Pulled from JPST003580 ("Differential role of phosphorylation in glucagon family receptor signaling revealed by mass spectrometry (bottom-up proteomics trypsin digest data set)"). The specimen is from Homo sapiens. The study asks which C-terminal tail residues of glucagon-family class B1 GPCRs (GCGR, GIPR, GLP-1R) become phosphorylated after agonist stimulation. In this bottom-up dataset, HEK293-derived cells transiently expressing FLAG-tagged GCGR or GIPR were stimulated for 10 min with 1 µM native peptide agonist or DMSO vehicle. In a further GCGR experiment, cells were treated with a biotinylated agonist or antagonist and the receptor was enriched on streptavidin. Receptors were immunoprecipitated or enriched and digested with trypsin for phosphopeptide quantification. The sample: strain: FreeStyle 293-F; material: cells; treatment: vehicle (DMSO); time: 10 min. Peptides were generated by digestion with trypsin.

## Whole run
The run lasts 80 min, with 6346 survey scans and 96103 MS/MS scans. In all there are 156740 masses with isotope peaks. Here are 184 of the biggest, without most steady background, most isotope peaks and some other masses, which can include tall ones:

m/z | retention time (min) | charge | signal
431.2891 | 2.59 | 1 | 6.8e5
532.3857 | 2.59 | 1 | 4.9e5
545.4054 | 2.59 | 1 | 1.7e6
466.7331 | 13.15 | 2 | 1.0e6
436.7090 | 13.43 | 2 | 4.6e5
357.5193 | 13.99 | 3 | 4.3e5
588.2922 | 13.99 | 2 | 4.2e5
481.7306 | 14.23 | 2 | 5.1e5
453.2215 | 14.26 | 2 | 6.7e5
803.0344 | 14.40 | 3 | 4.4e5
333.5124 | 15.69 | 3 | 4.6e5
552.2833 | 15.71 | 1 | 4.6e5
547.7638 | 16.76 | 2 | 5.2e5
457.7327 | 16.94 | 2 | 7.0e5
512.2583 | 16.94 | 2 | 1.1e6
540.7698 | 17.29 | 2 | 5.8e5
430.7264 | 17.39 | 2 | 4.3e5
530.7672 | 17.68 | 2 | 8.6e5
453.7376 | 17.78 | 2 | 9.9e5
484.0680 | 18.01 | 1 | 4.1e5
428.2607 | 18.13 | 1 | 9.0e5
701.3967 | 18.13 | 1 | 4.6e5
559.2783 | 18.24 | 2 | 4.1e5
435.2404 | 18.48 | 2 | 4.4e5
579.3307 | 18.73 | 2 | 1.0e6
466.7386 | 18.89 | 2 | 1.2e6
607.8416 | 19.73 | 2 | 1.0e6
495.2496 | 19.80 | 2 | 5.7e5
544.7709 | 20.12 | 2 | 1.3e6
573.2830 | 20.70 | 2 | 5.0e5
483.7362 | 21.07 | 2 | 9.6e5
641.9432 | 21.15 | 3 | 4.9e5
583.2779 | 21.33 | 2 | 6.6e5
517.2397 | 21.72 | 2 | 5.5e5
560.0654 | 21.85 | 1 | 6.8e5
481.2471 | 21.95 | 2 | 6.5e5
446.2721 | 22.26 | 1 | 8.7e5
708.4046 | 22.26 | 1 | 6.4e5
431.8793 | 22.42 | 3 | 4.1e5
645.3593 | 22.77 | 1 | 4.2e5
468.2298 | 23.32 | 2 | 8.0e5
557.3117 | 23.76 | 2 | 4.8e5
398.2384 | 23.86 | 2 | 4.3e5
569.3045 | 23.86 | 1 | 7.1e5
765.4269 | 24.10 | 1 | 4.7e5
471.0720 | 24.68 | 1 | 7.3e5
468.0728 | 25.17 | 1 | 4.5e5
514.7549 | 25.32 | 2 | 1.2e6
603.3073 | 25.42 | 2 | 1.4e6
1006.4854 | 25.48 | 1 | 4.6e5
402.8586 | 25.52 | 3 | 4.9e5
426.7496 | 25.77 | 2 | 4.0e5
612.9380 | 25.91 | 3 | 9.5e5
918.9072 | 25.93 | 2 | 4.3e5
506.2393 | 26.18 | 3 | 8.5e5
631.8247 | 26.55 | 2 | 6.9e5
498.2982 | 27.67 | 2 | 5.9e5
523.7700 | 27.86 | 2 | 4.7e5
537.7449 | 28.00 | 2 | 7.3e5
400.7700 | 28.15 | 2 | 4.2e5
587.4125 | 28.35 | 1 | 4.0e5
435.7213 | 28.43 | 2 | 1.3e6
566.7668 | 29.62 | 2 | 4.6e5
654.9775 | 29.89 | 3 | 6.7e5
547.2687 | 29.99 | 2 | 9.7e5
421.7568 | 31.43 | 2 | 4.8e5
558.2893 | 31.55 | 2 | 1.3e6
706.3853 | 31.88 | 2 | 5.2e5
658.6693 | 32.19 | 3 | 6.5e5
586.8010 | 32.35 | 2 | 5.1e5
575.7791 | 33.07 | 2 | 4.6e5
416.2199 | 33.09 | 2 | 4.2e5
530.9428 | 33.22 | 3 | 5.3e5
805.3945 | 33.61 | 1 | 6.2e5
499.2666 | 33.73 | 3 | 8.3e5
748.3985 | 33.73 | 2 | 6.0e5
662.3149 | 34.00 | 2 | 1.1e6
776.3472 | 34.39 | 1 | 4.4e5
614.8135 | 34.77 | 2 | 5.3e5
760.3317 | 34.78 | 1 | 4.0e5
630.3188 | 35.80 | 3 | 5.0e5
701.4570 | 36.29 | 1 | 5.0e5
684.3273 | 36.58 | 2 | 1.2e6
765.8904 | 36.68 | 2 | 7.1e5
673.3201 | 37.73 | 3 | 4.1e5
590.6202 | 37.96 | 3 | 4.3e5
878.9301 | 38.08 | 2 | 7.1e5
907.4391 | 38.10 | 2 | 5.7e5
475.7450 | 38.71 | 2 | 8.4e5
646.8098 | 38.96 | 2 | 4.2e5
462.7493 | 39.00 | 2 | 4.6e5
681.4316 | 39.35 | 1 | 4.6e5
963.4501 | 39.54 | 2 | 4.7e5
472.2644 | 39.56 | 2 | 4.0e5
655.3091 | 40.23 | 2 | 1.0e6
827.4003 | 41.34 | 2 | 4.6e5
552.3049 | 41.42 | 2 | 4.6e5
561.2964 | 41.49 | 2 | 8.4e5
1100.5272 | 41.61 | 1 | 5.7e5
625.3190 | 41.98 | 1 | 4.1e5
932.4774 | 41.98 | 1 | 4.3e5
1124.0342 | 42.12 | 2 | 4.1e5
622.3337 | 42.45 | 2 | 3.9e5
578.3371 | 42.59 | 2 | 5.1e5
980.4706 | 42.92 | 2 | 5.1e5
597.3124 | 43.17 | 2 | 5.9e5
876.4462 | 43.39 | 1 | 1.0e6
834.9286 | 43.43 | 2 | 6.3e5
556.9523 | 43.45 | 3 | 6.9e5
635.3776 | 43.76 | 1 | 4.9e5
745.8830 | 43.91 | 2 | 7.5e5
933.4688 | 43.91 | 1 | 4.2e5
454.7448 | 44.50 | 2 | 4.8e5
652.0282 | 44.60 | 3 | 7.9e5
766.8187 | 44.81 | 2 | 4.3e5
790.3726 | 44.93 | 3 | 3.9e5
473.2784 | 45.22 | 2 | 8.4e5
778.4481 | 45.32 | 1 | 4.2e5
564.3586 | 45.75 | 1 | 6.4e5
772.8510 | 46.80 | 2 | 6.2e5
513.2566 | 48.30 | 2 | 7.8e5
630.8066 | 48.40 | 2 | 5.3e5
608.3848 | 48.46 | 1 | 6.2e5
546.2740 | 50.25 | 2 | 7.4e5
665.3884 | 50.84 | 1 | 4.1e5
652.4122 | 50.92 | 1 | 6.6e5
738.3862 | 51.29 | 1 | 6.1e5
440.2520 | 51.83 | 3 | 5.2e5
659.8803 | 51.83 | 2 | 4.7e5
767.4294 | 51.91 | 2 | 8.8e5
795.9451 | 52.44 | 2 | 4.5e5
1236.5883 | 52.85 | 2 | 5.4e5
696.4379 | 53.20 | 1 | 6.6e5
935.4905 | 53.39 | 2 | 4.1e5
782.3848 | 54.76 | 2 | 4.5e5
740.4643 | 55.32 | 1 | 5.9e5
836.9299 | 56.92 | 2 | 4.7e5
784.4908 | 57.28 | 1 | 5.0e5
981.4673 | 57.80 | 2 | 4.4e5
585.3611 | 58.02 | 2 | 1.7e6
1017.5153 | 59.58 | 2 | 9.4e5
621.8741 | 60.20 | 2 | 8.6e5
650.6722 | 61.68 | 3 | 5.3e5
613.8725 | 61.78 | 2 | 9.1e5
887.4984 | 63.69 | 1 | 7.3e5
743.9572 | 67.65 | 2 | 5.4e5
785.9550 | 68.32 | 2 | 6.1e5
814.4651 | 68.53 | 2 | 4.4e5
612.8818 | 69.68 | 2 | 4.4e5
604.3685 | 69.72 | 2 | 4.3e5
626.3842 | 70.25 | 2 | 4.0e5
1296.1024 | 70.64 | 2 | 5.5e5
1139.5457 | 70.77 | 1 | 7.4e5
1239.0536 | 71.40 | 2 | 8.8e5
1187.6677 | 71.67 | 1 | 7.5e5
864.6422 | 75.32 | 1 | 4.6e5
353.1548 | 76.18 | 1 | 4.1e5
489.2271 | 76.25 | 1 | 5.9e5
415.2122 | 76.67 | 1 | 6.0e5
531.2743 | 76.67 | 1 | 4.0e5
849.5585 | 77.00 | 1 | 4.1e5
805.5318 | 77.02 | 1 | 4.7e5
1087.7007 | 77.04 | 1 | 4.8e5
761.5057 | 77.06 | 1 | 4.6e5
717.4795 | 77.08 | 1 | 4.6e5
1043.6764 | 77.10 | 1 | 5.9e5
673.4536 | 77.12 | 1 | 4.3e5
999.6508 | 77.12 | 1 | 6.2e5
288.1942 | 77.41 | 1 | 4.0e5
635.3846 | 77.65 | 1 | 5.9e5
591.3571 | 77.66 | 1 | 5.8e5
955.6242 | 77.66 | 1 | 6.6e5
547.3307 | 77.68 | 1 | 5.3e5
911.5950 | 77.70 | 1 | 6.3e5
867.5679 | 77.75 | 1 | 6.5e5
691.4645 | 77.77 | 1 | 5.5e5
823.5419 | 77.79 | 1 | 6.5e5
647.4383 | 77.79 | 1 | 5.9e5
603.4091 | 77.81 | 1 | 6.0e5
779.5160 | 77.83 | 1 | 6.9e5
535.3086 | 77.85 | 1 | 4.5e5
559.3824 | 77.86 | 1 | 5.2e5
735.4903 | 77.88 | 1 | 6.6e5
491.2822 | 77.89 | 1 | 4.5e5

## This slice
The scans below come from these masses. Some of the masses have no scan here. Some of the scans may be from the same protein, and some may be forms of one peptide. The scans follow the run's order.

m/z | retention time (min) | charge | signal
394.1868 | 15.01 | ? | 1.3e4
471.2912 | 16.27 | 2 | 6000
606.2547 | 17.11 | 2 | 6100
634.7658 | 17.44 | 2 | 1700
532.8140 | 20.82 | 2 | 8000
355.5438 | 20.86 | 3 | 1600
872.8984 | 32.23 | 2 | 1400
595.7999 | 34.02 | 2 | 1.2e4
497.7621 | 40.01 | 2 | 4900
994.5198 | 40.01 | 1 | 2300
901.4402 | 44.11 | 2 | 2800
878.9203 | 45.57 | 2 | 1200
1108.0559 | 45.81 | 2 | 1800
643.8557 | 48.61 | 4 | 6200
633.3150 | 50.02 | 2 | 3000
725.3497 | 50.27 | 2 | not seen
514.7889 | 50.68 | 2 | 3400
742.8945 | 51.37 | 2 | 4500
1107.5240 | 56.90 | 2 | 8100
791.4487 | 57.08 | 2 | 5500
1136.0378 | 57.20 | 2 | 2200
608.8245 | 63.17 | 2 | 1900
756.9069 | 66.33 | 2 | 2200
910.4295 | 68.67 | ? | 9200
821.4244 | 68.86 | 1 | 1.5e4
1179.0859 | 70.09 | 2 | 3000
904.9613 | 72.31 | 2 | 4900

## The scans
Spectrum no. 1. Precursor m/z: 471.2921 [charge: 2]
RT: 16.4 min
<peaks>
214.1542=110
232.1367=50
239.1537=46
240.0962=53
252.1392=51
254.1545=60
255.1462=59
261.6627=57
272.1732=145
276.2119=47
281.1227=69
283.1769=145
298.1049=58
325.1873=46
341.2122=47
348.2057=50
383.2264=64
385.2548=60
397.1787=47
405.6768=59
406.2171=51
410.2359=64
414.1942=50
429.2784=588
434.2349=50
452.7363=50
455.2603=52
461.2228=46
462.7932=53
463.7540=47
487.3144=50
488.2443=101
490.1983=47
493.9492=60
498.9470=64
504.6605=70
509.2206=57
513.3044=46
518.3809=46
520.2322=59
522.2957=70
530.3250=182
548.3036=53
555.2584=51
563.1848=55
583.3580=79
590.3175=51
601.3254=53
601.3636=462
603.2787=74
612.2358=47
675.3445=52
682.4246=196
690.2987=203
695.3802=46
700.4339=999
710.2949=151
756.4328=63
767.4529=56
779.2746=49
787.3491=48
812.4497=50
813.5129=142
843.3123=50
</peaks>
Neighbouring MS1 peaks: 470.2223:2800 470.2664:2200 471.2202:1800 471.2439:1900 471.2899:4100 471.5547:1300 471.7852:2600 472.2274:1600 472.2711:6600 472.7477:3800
Top candidate: (+57.02)-ALVATPGKK
Confidence in the match: 90%
Runners-up: none in contention
Peak identities:
| m/z | ion |
|---|---|
| 429.28 | y4 |
| 530.33 | y5 |
| 601.36 | y6 |
| 700.43 | y7 |
| 813.51 | y8 |
| 341.21 | b3 |
| 513.30 | b5 |
| 583.36 | y6-H2O |
| 682.42 | y7-H2O |
| 214.15 | a2 |
| 283.18 | internal PGK |

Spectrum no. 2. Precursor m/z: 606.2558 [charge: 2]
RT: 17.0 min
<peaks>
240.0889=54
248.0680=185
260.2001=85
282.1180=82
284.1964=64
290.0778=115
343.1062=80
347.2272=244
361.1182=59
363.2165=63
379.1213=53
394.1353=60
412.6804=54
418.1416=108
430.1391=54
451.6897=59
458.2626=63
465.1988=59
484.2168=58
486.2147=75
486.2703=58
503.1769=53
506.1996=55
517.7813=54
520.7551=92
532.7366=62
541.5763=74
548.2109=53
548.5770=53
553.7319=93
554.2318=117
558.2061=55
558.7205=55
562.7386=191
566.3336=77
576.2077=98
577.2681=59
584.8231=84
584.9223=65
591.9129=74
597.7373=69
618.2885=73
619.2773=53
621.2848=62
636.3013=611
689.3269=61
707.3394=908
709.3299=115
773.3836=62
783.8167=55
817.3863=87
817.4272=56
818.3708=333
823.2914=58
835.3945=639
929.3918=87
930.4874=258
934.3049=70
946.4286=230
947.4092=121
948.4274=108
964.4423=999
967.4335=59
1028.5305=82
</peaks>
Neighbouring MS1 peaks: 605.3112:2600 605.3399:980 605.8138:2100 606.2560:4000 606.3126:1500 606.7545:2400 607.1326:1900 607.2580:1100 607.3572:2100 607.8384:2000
Top candidate: SC(+57.02)EQAC(+57.02)ESLK
Confidence in the match: 99%
Runners-up: none in contention
Peak identities:
| m/z | ion |
|---|---|
| 260.20 | y2 |
| 347.23 | y3 |
| 636.30 | y5 |
| 707.34 | y6 |
| 835.39 | y7 |
| 964.44 | y8 |
| 562.74 | y9^2+ |
| 248.07 | b2 |
| 576.21 | b5 |
| 458.26 | y4-H2O |
| 618.29 | y5-H2O |
| 619.28 | y5-NH3 |
| 689.33 | y6-H2O |
| 817.39 | y7-H2O |
| 818.37 | y7-NH3 |
| 946.43 | y8-H2O |
| 947.41 | y8-NH3 |
| 553.73 | y9-H2O^2+ |
| 554.23 | y9-NH3^2+ |
| 558.21 | b5-H2O |
| 934.30 | b8-H2O |
| 548.21 | a5 |
| 597.74 | p-NH3^2+ |
| 290.08 | internal C(+57.02)E |
| 343.11 | internal AC(+57.02)E-H2O |
| 361.12 | internal AC(+57.02)E |
| 418.14 | internal C(+57.02)EQ |

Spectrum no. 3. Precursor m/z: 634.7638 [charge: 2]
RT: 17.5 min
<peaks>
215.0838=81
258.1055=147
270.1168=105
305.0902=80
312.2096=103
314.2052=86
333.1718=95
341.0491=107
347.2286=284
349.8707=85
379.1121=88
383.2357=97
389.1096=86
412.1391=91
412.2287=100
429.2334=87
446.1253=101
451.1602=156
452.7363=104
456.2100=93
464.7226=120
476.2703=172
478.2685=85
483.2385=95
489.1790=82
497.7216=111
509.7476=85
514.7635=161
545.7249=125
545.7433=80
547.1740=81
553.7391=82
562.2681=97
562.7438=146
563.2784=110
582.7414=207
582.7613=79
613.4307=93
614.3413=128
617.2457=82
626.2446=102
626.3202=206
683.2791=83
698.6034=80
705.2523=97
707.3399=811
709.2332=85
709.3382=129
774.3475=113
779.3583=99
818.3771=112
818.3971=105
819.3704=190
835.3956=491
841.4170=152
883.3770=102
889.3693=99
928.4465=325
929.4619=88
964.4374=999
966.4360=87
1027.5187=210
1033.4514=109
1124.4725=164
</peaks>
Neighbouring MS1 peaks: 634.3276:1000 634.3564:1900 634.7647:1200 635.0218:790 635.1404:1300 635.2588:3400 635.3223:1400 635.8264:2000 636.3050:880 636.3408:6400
Against scan 2, the neutral mass is about 57.02 Da heavier. Recurring here: that scan's y3, y6, y7, y8 and y9^2+. Shifted by that mass: that scan's b2 to 305.09.
Top candidate: (+57.02)-SC(+57.02)EQAC(+57.02)ESLK
Confidence in the match: 85%
Runners-up: none in contention
Peak identities:
| m/z | ion |
|---|---|
| 347.23 | y3 |
| 476.27 | y4 |
| 707.34 | y6 |
| 835.40 | y7 |
| 964.44 | y8 |
| 1124.47 | y9 |
| 562.74 | y9^2+ |
| 305.09 | b2 |
| 818.38 | y7-NH3 |
| 553.74 | y9-H2O^2+ |
| 626.24 | p-NH3^2+ |
| 489.18 | internal C(+57.02)EQA |

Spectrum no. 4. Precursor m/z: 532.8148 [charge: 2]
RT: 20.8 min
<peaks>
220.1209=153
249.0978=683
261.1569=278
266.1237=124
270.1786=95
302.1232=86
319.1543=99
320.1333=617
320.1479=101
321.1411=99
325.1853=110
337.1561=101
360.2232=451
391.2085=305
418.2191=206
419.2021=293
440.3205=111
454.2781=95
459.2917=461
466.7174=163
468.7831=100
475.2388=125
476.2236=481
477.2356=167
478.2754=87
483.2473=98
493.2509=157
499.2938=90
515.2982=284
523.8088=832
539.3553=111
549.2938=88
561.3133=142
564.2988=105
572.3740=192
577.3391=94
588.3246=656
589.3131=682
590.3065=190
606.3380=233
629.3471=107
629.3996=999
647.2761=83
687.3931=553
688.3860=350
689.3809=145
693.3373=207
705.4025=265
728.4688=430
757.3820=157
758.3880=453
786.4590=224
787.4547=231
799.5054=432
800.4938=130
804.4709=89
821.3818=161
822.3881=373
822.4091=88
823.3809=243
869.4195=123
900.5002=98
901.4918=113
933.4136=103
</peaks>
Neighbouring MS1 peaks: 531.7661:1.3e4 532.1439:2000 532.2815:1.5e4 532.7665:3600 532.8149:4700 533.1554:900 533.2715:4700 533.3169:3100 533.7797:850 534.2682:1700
Top candidate: QHAVGIVVNK
Confidence in the match: 99%
Runners-up: none in contention
Peak identities:
| m/z | ion |
|---|---|
| 261.16 | y2 |
| 360.22 | y3 |
| 459.29 | y4 |
| 572.37 | y5 |
| 629.40 | y6 |
| 728.47 | y7 |
| 799.51 | y8 |
| 468.78 | y9^2+ |
| 266.12 | b2 |
| 337.16 | b3 |
| 493.25 | b5 |
| 606.34 | b6 |
| 705.40 | b7 |
| 804.47 | b8 |
| 249.10 | b2-NH3 |
| 319.15 | b3-H2O |
| 320.13 | b3-NH3 |
| 418.22 | b4-H2O |
| 419.20 | b4-NH3 |
| 475.24 | b5-H2O |
| 476.22 | b5-NH3 |
| 588.32 | b6-H2O |
| 589.31 | b6-NH3 |
| 687.39 | b7-H2O |
| 688.39 | b7-NH3 |
| 786.46 | b8-H2O |
| 787.45 | b8-NH3 |
| 900.50 | b9-H2O |
| 901.49 | b9-NH3 |
| 523.81 | p-H2O^2+ |
| 270.18 | internal VGI |

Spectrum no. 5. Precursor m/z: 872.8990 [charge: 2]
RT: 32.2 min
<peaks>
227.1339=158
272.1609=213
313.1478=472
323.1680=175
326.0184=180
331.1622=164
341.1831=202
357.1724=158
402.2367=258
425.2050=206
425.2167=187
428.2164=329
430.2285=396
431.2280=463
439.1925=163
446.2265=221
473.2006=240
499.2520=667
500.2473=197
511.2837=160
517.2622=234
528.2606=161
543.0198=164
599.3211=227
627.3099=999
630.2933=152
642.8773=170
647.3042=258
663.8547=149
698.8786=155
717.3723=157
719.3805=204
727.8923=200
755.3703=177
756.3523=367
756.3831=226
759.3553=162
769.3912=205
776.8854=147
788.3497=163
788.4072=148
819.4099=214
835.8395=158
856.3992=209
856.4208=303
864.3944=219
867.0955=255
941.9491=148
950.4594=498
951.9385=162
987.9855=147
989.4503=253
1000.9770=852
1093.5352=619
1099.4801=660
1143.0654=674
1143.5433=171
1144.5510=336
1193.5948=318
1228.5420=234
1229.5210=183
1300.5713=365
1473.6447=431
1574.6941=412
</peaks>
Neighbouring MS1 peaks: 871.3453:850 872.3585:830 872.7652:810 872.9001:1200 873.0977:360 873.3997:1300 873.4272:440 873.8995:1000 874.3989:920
Top candidate: (+57.02)-LTSSAEDEVETTYSR
Confidence in the match: 85%
Runners-up: none in contention
Peak identities:
| m/z | ion |
|---|---|
| 425.22 | y3 |
| 627.31 | y5 |
| 756.35 | y6 |
| 428.22 | y7^2+ |
| 1099.48 | y9 |
| 1228.54 | y10 |
| 1473.64 | y13 |
| 1574.69 | y14 |
| 272.16 | b2 |
| 446.23 | b4 |
| 517.26 | b5 |
| 989.45 | b9 |
| 341.18 | b3-H2O |
| 499.25 | b5-H2O |
| 864.39 | p-NH3^2+ |

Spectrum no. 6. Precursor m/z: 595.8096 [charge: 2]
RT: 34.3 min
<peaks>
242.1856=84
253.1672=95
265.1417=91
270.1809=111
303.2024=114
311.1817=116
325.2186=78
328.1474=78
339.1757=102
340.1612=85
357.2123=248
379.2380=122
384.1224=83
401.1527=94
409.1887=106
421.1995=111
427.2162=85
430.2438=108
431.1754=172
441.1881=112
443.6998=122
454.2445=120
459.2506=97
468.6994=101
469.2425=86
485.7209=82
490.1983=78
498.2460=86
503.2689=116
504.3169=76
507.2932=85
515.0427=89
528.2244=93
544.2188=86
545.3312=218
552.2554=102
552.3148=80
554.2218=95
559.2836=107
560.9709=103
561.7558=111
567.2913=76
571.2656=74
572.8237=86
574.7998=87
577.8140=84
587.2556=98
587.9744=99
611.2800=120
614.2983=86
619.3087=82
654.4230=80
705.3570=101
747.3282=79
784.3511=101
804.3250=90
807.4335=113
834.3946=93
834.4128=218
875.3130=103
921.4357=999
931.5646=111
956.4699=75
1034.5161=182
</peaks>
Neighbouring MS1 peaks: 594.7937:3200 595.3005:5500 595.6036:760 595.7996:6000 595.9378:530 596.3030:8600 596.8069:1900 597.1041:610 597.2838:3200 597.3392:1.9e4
Top candidate: (+57.02)-VLSEC(+57.02)IEGVK
Confidence in the match: 85%
Runners-up: none in contention
Peak identities:
| m/z | ion |
|---|---|
| 303.20 | y3 |
| 545.33 | y5 |
| 705.36 | y6 |
| 834.39 | y7 |
| 921.44 | y8 |
| 1034.52 | y9 |
| 270.18 | b2 |
| 357.21 | b3 |
| 409.19 | y7-NH3^2+ |
| 242.19 | a2 |
| 490.20 | internal LSEC(+57.02) |

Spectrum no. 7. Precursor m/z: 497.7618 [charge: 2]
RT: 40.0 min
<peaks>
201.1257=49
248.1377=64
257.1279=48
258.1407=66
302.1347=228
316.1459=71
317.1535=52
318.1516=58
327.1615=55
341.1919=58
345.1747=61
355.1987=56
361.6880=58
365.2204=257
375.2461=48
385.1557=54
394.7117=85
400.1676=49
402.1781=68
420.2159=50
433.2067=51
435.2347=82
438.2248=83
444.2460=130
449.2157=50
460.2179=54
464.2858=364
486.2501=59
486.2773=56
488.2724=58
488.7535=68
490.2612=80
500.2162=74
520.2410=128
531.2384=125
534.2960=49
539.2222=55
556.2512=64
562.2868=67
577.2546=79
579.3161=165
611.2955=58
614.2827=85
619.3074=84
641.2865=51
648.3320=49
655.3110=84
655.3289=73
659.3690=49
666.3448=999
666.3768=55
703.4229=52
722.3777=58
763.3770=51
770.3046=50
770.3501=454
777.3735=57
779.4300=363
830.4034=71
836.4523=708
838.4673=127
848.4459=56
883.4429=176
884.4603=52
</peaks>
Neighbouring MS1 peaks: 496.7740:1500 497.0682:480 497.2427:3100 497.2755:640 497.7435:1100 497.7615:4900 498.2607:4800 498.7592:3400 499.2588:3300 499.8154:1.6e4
Top candidate: (+57.02)-TGISDVFAK
Confidence in the match: 85%
Runners-up: none in contention
Peak identities:
| m/z | ion |
|---|---|
| 365.22 | y3 |
| 464.29 | y4 |
| 579.32 | y5 |
| 666.34 | y6 |
| 779.43 | y7 |
| 836.45 | y8 |
| 531.24 | b5 |
| 777.37 | b7 |
| 201.13 | y2-NH3 |
| 562.29 | y5-NH3 |
| 648.33 | y6-H2O |
| 830.40 | b8-H2O |
| 488.75 | p-H2O^2+ |
| 302.13 | internal SDV |
| 433.21 | internal DVFA |

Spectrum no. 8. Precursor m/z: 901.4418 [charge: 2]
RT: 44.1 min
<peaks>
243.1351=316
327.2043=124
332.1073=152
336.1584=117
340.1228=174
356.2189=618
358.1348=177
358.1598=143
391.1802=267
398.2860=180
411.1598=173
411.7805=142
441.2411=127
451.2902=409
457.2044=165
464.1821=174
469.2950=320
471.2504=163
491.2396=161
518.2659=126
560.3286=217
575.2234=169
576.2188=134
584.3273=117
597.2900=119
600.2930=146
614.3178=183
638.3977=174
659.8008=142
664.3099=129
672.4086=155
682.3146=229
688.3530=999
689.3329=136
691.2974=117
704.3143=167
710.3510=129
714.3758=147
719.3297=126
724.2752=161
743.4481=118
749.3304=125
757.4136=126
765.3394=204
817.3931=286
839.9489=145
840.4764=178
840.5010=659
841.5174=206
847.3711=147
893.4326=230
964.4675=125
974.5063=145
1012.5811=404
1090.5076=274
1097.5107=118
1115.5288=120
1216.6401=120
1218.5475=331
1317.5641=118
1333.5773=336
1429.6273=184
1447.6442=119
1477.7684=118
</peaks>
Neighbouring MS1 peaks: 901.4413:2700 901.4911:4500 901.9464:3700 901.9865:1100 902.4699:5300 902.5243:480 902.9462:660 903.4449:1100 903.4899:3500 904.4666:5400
Top candidate: EIILDESNAEPLSEDK
Confidence in the match: 85%
Runners-up: none in contention
Peak identities:
| m/z | ion |
|---|---|
| 391.18 | y3 |
| 688.35 | y6 |
| 817.39 | y7 |
| 1218.55 | y11 |
| 1333.58 | y12 |
| 243.14 | b2 |
| 356.22 | b3 |
| 469.30 | b4 |
| 584.33 | b5 |
| 1429.63 | y13-NH3 |
| 451.29 | b4-H2O |
| 1097.51 | b10-NH3 |
| 332.11 | internal DES |
| 358.16 | internal LDE |

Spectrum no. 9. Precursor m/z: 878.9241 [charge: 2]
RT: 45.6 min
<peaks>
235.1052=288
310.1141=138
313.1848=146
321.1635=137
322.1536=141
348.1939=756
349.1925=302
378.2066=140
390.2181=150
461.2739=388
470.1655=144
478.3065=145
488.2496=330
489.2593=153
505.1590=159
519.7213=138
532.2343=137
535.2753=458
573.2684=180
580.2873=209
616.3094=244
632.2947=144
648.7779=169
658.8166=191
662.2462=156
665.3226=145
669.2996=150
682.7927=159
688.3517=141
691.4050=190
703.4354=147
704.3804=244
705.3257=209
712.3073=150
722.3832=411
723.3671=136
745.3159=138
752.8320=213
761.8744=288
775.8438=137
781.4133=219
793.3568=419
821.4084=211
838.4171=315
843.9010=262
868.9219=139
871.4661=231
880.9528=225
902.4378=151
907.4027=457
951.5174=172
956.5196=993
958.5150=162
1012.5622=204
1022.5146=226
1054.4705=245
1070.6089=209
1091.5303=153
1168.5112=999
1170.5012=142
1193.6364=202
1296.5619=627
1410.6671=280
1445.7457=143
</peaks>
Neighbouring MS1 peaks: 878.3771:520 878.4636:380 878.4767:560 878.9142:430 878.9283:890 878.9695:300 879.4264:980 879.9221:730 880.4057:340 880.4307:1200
Top candidate: AYLLQNFNEEGTTEK
Confidence in the match: 99%
Runners-up: none in contention
Peak identities:
| m/z | ion |
|---|---|
| 535.28 | y5 |
| 793.36 | y7 |
| 907.40 | y8 |
| 1054.47 | y9 |
| 1168.51 | y10 |
| 1296.56 | y11 |
| 648.78 | y11^2+ |
| 705.33 | y12^2+ |
| 761.87 | y13^2+ |
| 235.11 | b2 |
| 348.19 | b3 |
| 461.27 | b4 |

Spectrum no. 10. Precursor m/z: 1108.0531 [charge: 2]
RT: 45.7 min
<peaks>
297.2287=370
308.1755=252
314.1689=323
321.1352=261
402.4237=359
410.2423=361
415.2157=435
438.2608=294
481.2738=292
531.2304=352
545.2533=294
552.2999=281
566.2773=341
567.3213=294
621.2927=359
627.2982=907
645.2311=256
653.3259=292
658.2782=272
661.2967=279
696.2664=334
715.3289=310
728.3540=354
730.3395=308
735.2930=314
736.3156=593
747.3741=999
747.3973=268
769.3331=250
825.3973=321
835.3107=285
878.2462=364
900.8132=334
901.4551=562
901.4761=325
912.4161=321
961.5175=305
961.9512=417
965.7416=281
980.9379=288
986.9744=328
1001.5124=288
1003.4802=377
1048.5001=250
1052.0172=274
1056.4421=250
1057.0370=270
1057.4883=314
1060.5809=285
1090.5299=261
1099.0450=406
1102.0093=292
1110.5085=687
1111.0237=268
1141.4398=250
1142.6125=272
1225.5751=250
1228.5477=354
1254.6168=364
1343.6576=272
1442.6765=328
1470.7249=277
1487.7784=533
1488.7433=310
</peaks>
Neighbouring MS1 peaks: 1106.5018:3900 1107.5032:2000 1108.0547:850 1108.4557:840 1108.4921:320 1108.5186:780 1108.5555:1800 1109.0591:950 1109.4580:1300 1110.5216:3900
Top candidate: LEATPDTPAC(+57.02)VVTLSGNQSVR
Confidence in the match: 75%
Runners-up: none in contention
Peak identities:
| m/z | ion |
|---|---|
| 747.37 | y7 |
| 961.52 | y9 |
| 1060.58 | y10 |
| 1487.78 | y14 |
| 986.97 | y19^2+ |
| 314.17 | b3 |
| 415.22 | b4 |
| 627.30 | b6 |
| 728.35 | b7 |
| 825.40 | b8 |
| 1254.62 | b12 |
| 730.34 | y7-NH3 |
| 1142.61 | y11-NH3 |
| 1470.72 | y14-NH3 |
| 1099.05 | p-H2O^2+ |

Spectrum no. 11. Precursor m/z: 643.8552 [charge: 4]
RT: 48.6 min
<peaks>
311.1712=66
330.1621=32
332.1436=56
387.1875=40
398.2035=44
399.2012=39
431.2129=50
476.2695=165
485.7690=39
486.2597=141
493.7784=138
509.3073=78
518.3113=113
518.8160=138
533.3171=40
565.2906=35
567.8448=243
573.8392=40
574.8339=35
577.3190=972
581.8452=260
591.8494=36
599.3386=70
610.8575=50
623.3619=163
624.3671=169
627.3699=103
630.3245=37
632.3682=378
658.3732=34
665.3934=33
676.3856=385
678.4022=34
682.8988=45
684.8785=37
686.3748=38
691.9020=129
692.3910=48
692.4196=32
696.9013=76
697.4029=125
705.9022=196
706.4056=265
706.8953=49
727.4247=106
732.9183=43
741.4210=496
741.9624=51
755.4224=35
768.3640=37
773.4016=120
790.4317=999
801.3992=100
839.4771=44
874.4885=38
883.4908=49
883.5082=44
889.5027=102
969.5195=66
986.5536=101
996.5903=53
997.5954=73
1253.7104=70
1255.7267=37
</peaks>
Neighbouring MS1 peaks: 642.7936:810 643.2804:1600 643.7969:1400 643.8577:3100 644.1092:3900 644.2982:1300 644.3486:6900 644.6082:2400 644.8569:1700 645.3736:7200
Top candidate: unknown

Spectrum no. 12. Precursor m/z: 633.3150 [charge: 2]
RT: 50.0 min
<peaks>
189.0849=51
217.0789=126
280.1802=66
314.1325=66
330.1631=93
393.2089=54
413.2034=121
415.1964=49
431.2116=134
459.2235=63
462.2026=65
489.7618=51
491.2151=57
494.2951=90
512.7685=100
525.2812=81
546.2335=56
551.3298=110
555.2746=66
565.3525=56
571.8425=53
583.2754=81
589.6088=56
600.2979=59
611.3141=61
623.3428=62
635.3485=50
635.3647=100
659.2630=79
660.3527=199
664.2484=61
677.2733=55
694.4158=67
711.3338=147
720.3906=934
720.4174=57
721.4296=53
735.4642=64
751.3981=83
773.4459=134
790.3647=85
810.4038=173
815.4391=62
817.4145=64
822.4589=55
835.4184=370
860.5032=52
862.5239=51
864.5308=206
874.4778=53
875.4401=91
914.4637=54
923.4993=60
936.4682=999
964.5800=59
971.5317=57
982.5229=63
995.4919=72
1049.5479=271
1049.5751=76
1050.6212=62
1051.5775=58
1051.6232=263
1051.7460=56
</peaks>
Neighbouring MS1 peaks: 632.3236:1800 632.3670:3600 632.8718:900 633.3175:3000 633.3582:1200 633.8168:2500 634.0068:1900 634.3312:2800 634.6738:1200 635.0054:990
Top candidate: SEITDPESFLK
Confidence in the match: 99%
Runners-up: none in contention
Peak identities:
| m/z | ion |
|---|---|
| 494.30 | y4 |
| 623.34 | y5 |
| 720.39 | y6 |
| 835.42 | y7 |
| 936.47 | y8 |
| 1049.55 | y9 |
| 525.28 | y9^2+ |
| 217.08 | b2 |
| 330.16 | b3 |
| 431.21 | b4 |
| 546.23 | b5 |
| 817.41 | y7-H2O |
| 413.20 | b4-H2O |
| 189.08 | a2 |
| 314.13 | internal TDP |

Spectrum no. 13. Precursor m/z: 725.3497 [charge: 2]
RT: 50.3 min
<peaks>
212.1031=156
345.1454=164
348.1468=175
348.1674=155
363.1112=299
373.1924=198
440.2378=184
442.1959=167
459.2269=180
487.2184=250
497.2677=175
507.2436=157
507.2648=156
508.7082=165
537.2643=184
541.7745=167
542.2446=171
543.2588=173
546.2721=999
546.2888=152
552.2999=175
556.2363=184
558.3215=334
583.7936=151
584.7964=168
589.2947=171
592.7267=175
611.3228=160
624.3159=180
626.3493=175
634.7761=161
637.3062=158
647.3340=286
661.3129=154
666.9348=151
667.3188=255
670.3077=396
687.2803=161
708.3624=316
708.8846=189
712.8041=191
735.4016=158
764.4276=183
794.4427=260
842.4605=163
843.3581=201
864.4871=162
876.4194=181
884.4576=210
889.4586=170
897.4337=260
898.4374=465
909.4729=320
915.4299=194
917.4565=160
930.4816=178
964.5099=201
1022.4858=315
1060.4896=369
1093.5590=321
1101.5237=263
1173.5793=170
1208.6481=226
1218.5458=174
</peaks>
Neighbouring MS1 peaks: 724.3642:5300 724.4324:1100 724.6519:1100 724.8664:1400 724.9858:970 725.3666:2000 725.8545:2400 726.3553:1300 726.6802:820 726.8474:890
Top candidate: EFLYNLYSSEGK
Confidence in the match: 90%
Runners-up: none in contention
Peak identities:
| m/z | ion |
|---|---|
| 507.24 | y5 |
| 670.31 | y6 |
| 897.43 | y8 |
| 1060.49 | y9 |
| 1173.58 | y10 |
| 667.32 | b5 |

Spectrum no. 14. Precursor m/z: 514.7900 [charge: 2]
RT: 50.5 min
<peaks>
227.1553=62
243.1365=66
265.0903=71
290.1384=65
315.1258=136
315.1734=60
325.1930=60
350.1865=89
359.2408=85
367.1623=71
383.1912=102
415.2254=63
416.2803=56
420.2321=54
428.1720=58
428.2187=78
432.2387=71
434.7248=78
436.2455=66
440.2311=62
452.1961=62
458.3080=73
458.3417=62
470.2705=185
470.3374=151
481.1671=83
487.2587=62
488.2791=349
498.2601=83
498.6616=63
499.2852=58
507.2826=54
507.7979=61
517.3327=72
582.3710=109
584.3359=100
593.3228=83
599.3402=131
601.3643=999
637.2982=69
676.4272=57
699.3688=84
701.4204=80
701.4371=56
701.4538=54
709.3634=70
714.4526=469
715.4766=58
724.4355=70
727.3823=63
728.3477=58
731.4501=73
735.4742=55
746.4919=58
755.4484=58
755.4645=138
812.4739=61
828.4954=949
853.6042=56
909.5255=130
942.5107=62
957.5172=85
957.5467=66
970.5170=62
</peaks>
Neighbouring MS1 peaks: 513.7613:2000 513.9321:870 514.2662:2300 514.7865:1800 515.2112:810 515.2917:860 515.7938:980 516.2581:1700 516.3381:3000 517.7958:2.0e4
Top candidate: AENLLEALR
Confidence in the match: 99%
Runners-up: none in contention
Peak identities:
| m/z | ion |
|---|---|
| 359.24 | y3 |
| 488.28 | y4 |
| 601.36 | y5 |
| 714.45 | y6 |
| 828.50 | y7 |
| 957.55 | y8 |
| 315.13 | b3 |
| 428.22 | b4 |
| 470.27 | y4-H2O |
| 584.34 | y5-NH3 |
| 243.14 | internal LE |

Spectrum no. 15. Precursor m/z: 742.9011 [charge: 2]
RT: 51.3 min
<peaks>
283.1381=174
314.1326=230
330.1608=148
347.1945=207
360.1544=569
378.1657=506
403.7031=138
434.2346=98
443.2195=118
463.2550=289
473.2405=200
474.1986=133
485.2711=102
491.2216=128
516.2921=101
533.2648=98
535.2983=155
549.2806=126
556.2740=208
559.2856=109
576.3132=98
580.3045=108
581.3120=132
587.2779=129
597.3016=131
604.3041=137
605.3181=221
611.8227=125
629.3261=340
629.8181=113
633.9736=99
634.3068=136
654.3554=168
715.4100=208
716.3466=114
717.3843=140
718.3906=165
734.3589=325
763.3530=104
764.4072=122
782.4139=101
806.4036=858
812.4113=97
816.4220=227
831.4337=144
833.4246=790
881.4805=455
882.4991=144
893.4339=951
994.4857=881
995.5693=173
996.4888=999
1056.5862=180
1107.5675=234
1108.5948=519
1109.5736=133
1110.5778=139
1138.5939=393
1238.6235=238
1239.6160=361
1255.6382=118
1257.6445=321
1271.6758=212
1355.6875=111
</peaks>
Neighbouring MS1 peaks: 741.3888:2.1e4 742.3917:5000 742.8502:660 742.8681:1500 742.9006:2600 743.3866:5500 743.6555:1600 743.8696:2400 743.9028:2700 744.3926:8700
Top candidate: AAAYNLVQHGITNL
Confidence in the match: 99%
Runners-up: none in contention
Peak identities:
| m/z | ion |
|---|---|
| 347.19 | y3 |
| 654.36 | y6 |
| 782.41 | y7 |
| 881.48 | y8 |
| 1108.59 | y10 |
| 1271.68 | y11 |
| 491.22 | b5 |
| 604.30 | b6 |
| 831.43 | b8 |
| 1138.59 | b11 |
| 330.16 | y3-NH3 |
| 764.41 | y7-H2O |
| 474.20 | b5-NH3 |
| 587.28 | b6-NH3 |
| 611.82 | b12-NH3^2+ |
| 576.31 | a6 |

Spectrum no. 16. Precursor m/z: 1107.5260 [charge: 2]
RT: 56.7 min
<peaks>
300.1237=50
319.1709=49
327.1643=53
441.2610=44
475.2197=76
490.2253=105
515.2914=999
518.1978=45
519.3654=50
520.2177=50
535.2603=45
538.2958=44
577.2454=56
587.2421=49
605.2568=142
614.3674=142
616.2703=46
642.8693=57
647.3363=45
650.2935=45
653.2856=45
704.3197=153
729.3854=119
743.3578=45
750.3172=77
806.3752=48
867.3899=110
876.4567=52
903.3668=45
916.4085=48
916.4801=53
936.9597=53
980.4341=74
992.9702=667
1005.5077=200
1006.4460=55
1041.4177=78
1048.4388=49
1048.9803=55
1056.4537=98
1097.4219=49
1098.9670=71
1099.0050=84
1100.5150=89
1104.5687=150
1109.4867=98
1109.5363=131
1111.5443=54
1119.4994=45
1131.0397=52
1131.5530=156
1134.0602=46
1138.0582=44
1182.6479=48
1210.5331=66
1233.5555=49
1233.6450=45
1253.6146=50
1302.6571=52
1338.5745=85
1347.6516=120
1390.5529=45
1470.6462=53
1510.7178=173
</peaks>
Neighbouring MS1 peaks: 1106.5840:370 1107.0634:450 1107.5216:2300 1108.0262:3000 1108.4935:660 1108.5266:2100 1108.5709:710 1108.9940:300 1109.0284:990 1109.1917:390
Top candidate: TQPYDVYDQVEFDVPVGSR
Confidence in the match: 99%
Runners-up: none in contention
Peak identities:
| m/z | ion |
|---|---|
| 319.17 | y3 |
| 515.29 | y5 |
| 614.37 | y6 |
| 729.39 | y7 |
| 876.46 | y8 |
| 1005.51 | y9 |
| 1104.57 | y10 |
| 1347.65 | y12 |
| 1510.72 | y13 |
| 992.97 | y17^2+ |
| 327.16 | b3 |
| 490.23 | b4 |
| 605.26 | b5 |
| 704.32 | b6 |
| 867.39 | b7 |
| 1338.57 | b11 |
| 587.24 | b5-H2O |
| 1099.01 | p-NH3^2+ |
| 475.22 | internal PYDV |

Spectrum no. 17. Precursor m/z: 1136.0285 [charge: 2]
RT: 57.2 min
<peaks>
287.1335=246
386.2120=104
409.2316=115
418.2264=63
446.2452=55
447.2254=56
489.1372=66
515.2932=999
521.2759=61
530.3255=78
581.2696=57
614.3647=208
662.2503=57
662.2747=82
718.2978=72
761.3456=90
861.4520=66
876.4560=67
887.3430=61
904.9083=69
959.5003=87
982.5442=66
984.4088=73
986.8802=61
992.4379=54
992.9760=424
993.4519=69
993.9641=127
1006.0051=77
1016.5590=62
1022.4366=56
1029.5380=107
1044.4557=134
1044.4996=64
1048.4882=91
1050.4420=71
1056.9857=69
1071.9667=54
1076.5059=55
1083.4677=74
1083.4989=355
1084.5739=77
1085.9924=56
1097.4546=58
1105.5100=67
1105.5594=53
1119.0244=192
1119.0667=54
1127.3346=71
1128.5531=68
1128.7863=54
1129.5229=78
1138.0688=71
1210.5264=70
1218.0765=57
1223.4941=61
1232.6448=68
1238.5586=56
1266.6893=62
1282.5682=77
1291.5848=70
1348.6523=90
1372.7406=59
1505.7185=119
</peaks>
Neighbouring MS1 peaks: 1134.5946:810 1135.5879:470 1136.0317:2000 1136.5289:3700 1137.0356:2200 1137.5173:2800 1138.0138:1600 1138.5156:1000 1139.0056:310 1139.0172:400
Top candidate: (+57.02)-TQPYDVYDQVEFDVPVGSR
Confidence in the match: 35%
Runners-up: none in contention
Peak identities:
| m/z | ion |
|---|---|
| 515.29 | y5 |
| 614.36 | y6 |
| 876.46 | y8 |
| 1232.64 | y11 |
| 992.98 | y17^2+ |
| 1056.99 | y18^2+ |
| 287.13 | b2 |
| 662.27 | b5 |
| 761.35 | b6 |
| 1048.49 | y18-NH3^2+ |

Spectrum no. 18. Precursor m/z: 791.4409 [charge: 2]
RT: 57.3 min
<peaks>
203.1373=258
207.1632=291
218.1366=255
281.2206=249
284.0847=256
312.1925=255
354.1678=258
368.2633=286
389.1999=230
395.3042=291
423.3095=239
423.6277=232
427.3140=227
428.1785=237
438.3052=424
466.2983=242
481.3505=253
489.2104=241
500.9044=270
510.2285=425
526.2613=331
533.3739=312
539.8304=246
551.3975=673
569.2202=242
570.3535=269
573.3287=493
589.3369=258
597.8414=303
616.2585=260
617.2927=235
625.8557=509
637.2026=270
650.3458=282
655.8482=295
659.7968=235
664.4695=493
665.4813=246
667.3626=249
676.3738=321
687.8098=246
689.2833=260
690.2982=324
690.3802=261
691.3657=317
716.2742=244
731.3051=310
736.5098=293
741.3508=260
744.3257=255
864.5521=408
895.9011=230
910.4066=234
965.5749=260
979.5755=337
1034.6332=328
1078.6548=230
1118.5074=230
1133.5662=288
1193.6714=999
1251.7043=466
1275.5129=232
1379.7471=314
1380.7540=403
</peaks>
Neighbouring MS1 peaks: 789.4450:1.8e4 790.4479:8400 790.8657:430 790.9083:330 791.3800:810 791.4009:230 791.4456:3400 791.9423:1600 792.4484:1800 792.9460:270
Top candidate: KPLVIIAEDVDGEAL
Confidence in the match: 99%
Runners-up: none in contention
Peak identities:
| m/z | ion |
|---|---|
| 203.14 | y2 |
| 389.20 | y4 |
| 438.31 | b4 |
| 551.40 | b5 |
| 664.47 | b6 |
| 368.26 | b7^2+ |
| 864.55 | b8 |
| 979.58 | b9 |
| 1078.65 | b10 |
| 539.83 | b10^2+ |
| 1193.67 | b11 |
| 625.86 | b12^2+ |
| 1379.75 | b13 |
| 690.38 | b13^2+ |
| 533.37 | b5-H2O |
| 1380.75 | b13 M+1 |

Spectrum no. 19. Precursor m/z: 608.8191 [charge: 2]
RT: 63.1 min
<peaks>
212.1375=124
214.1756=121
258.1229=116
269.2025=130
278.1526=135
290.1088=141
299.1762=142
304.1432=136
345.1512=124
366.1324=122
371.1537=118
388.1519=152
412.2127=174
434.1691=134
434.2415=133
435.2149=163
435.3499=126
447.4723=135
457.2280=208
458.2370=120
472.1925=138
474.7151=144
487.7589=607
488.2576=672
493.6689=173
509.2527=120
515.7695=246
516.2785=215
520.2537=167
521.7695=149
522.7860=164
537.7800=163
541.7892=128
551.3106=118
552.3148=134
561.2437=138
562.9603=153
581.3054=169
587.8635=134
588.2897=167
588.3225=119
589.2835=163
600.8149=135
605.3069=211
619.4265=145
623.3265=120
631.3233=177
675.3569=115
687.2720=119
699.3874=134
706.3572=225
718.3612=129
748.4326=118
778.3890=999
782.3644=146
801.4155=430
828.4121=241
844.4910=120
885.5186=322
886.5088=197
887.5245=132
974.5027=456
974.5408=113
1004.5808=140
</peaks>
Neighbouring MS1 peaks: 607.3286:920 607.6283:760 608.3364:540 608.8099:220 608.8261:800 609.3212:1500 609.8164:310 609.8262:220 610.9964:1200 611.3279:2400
Top candidate: EIPVFNFTIH
Confidence in the match: 50%
Runners-up: none in contention
Peak identities:
| m/z | ion |
|---|---|
| 631.32 | y5 |
| 778.39 | y6 |
| 974.50 | y8 |
| 487.76 | y8^2+ |
| 488.26 | y8^2+ M+1 |

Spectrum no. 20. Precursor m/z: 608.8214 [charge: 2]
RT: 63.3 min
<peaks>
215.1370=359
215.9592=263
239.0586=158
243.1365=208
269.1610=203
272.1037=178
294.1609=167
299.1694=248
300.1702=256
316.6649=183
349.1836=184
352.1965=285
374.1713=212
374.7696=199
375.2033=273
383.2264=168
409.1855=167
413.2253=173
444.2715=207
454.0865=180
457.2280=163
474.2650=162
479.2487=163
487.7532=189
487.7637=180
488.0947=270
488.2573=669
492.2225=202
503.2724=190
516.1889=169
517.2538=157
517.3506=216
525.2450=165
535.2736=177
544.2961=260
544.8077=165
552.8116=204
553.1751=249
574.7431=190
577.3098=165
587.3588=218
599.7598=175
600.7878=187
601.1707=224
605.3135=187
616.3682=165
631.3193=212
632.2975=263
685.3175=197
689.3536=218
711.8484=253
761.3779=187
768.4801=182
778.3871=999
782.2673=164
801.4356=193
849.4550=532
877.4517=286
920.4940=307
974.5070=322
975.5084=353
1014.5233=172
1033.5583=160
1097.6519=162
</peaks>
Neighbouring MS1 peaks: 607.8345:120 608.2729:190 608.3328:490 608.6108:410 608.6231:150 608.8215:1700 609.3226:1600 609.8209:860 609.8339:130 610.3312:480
Top candidate: EIPVFNFTIH
Confidence in the match: 99%
Runners-up: none in contention
Peak identities:
| m/z | ion |
|---|---|
| 269.16 | y2 |
| 631.32 | y5 |
| 778.39 | y6 |
| 877.45 | y7 |
| 974.51 | y8 |
| 487.75 | y8^2+ |
| 544.30 | y9^2+ |
| 243.14 | b2 |
| 352.20 | y3-H2O |
| 479.25 | y8-NH3^2+ |
| 215.14 | a2 |
| 409.19 | internal FNF |
| 975.51 | y8 M+1 |

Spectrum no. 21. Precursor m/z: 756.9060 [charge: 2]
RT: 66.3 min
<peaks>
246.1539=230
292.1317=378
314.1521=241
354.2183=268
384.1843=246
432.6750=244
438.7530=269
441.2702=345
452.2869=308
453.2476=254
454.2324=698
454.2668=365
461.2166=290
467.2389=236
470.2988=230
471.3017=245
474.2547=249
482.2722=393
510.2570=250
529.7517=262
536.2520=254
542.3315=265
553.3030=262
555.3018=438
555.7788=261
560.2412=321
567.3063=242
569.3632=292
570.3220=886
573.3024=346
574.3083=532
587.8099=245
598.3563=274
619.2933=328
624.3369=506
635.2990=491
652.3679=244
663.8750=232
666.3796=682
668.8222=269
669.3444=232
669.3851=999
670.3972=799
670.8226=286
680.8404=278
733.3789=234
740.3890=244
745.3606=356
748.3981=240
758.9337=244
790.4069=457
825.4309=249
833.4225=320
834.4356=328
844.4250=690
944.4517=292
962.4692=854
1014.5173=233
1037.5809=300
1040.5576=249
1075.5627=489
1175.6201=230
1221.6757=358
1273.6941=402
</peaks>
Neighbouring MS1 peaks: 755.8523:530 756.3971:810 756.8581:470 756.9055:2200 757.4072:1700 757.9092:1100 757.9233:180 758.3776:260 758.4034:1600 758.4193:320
Top candidate: AQSLVAVVGDPIALC(+57.02)
Confidence in the match: 99%
Runners-up: none in contention
Peak identities:
| m/z | ion |
|---|---|
| 292.13 | y2 |
| 573.30 | y5 |
| 745.36 | y7 |
| 844.43 | y8 |
| 1014.52 | y10 |
| 570.32 | b6 |
| 669.39 | b7 |
| 1037.58 | b11 |
| 1221.68 | b13 |
| 553.30 | b6-NH3 |
| 652.37 | b7-NH3 |
| 748.40 | p-NH3^2+ |

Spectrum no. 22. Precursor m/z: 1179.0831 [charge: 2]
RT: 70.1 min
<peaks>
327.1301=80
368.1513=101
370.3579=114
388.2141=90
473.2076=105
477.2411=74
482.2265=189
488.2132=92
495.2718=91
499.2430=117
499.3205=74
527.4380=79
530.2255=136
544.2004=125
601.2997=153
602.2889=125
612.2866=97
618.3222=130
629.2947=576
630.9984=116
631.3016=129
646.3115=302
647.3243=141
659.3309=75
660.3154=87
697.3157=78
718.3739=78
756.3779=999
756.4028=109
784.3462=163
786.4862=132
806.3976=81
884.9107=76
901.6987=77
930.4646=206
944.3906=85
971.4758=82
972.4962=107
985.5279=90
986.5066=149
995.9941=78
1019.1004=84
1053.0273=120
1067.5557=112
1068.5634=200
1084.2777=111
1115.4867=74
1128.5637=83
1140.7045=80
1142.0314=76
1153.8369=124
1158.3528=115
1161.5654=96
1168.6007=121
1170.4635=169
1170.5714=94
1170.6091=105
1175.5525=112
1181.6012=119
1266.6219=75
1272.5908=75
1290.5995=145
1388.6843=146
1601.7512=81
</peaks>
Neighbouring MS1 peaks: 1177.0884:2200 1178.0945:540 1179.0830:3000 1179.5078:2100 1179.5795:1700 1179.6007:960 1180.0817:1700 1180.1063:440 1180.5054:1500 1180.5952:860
Top candidate: DNGVLFPDISMTPTIPWSPNR
Confidence in the match: 90%
Runners-up: none in contention
Peak identities:
| m/z | ion |
|---|---|
| 659.33 | y5 |
| 756.38 | y6 |
| 1067.56 | y9 |
| 1168.60 | y10 |
| 986.51 | y17^2+ |
| 499.24 | b5 |
| 646.31 | b6 |
| 971.48 | b9 |
| 1290.60 | b12 |
| 1601.75 | b15 |
| 368.15 | b4-H2O |
| 482.23 | b5-NH3 |
| 629.29 | b6-NH3 |
| 1272.59 | b12-H2O |
| 618.32 | a6 |
| 1170.57 | p-NH3^2+ |

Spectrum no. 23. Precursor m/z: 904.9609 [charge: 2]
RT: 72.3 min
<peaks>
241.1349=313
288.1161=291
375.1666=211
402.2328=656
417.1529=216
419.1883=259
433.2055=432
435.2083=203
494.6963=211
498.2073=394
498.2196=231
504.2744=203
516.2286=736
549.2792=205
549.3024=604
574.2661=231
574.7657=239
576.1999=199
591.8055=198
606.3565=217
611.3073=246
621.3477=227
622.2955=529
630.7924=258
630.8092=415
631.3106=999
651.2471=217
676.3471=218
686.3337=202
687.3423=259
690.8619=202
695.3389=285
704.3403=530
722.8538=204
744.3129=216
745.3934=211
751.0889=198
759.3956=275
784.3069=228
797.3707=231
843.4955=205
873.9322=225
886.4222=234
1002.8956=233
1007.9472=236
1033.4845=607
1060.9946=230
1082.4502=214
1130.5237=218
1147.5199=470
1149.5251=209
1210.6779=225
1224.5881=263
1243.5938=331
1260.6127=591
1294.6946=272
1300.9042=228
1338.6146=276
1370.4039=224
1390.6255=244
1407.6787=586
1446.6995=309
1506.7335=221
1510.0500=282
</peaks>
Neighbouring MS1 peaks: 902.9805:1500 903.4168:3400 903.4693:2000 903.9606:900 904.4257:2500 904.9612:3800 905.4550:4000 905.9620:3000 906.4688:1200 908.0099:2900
Top candidate: VEGTEPTTAFNLFVGNL
Confidence in the match: 90%
Runners-up: none in contention
Peak identities:
| m/z | ion |
|---|---|
| 402.23 | y4 |
| 549.30 | y5 |
| 516.23 | b5 |
| 886.42 | b9 |
| 1033.48 | b10 |
| 1147.52 | b11 |
| 1260.61 | b12 |
| 1407.68 | b13 |
| 1506.73 | b14 |
| 759.40 | y7-NH3 |
| 498.22 | b5-H2O |
| 797.37 | b8-H2O |
| 1243.59 | b12-NH3 |
| 1390.63 | b13-NH3 |
| 288.12 | internal EGT |

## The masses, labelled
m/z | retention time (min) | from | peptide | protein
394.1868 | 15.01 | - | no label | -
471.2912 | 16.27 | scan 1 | (+57.02)-ALVATPGKK | NCL
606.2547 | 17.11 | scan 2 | SC(+57.02)EQAC(+57.02)ESLK | HELZ
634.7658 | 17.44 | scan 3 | (+57.02)-SC(+57.02)EQAC(+57.02)ESLK | HELZ
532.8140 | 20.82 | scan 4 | QHAVGIVVNK | RPL21
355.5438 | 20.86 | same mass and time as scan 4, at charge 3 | QHAVGIVVNK | RPL21
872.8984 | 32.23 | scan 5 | (+57.02)-LTSSAEDEVETTYSR | HELZ
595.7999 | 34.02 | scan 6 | (+57.02)-VLSEC(+57.02)IEGVK | HELZ
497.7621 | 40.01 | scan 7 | (+57.02)-TGISDVFAK | NCL
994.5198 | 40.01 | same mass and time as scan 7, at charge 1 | (+57.02)-TGISDVFAK | NCL
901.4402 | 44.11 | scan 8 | EIILDESNAEPLSEDK | UBR4
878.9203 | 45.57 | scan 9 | AYLLQNFNEEGTTEK | UBR4
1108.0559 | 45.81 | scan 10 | LEATPDTPAC(+57.02)VVTLSGNQSVR (uncertain) | PFKL, if the peptide is right
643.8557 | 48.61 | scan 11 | no label | -
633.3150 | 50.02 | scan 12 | SEITDPESFLK | UBR4
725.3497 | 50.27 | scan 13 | EFLYNLYSSEGK | PFKL
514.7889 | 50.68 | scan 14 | AENLLEALR | UBR4
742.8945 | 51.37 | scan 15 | AAAYNLVQHGITNL | PFKL
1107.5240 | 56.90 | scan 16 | TQPYDVYDQVEFDVPVGSR | NDUFS2
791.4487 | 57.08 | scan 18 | KPLVIIAEDVDGEAL | HSPD1
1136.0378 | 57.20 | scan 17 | (+57.02)-TQPYDVYDQVEFDVPVGSR (only a guess) | NDUFS2, if the peptide is right
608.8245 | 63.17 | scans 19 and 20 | EIPVFNFTIH | TRAFD1
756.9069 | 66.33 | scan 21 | AQSLVAVVGDPIALC(+57.02) | HELZ
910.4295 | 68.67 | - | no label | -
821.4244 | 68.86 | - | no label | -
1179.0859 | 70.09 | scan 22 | DNGVLFPDISMTPTIPWSPNR | HELZ
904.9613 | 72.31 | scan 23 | VEGTEPTTAFNLFVGNL | NCL

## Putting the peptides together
- Scans 1, 7 and 23: 3 peptides of Nucleolin (NCL, P19338). These scans cover residues 117-125, 298-314 and 325-333 of its 710 residues.
- Scans 2, 3, 5, 6, 21 and 22: 5 peptides of Probable helicase with zinc finger domain (HELZ, P42694). These scans cover residues 9-18, 252-261, 612-632, 1041-1055 and 1561-1575 of its 1942 residues.
- Scans 8, 9, 12 and 14: 4 peptides of E3 ubiquitin-protein ligase UBR4 (UBR4, Q5T4S7). These scans cover residues 1175-1189, 4567-4582, 4764-4772 and 5166-5176 of its 5183 residues.
- Scans 13 and 15: 2 peptides of ATP-dependent 6-phosphofructokinase, liver type (PFKL, P17858). These scans cover residues 100-113 and 637-648 of its 780 residues. Scan 10 may belong here too.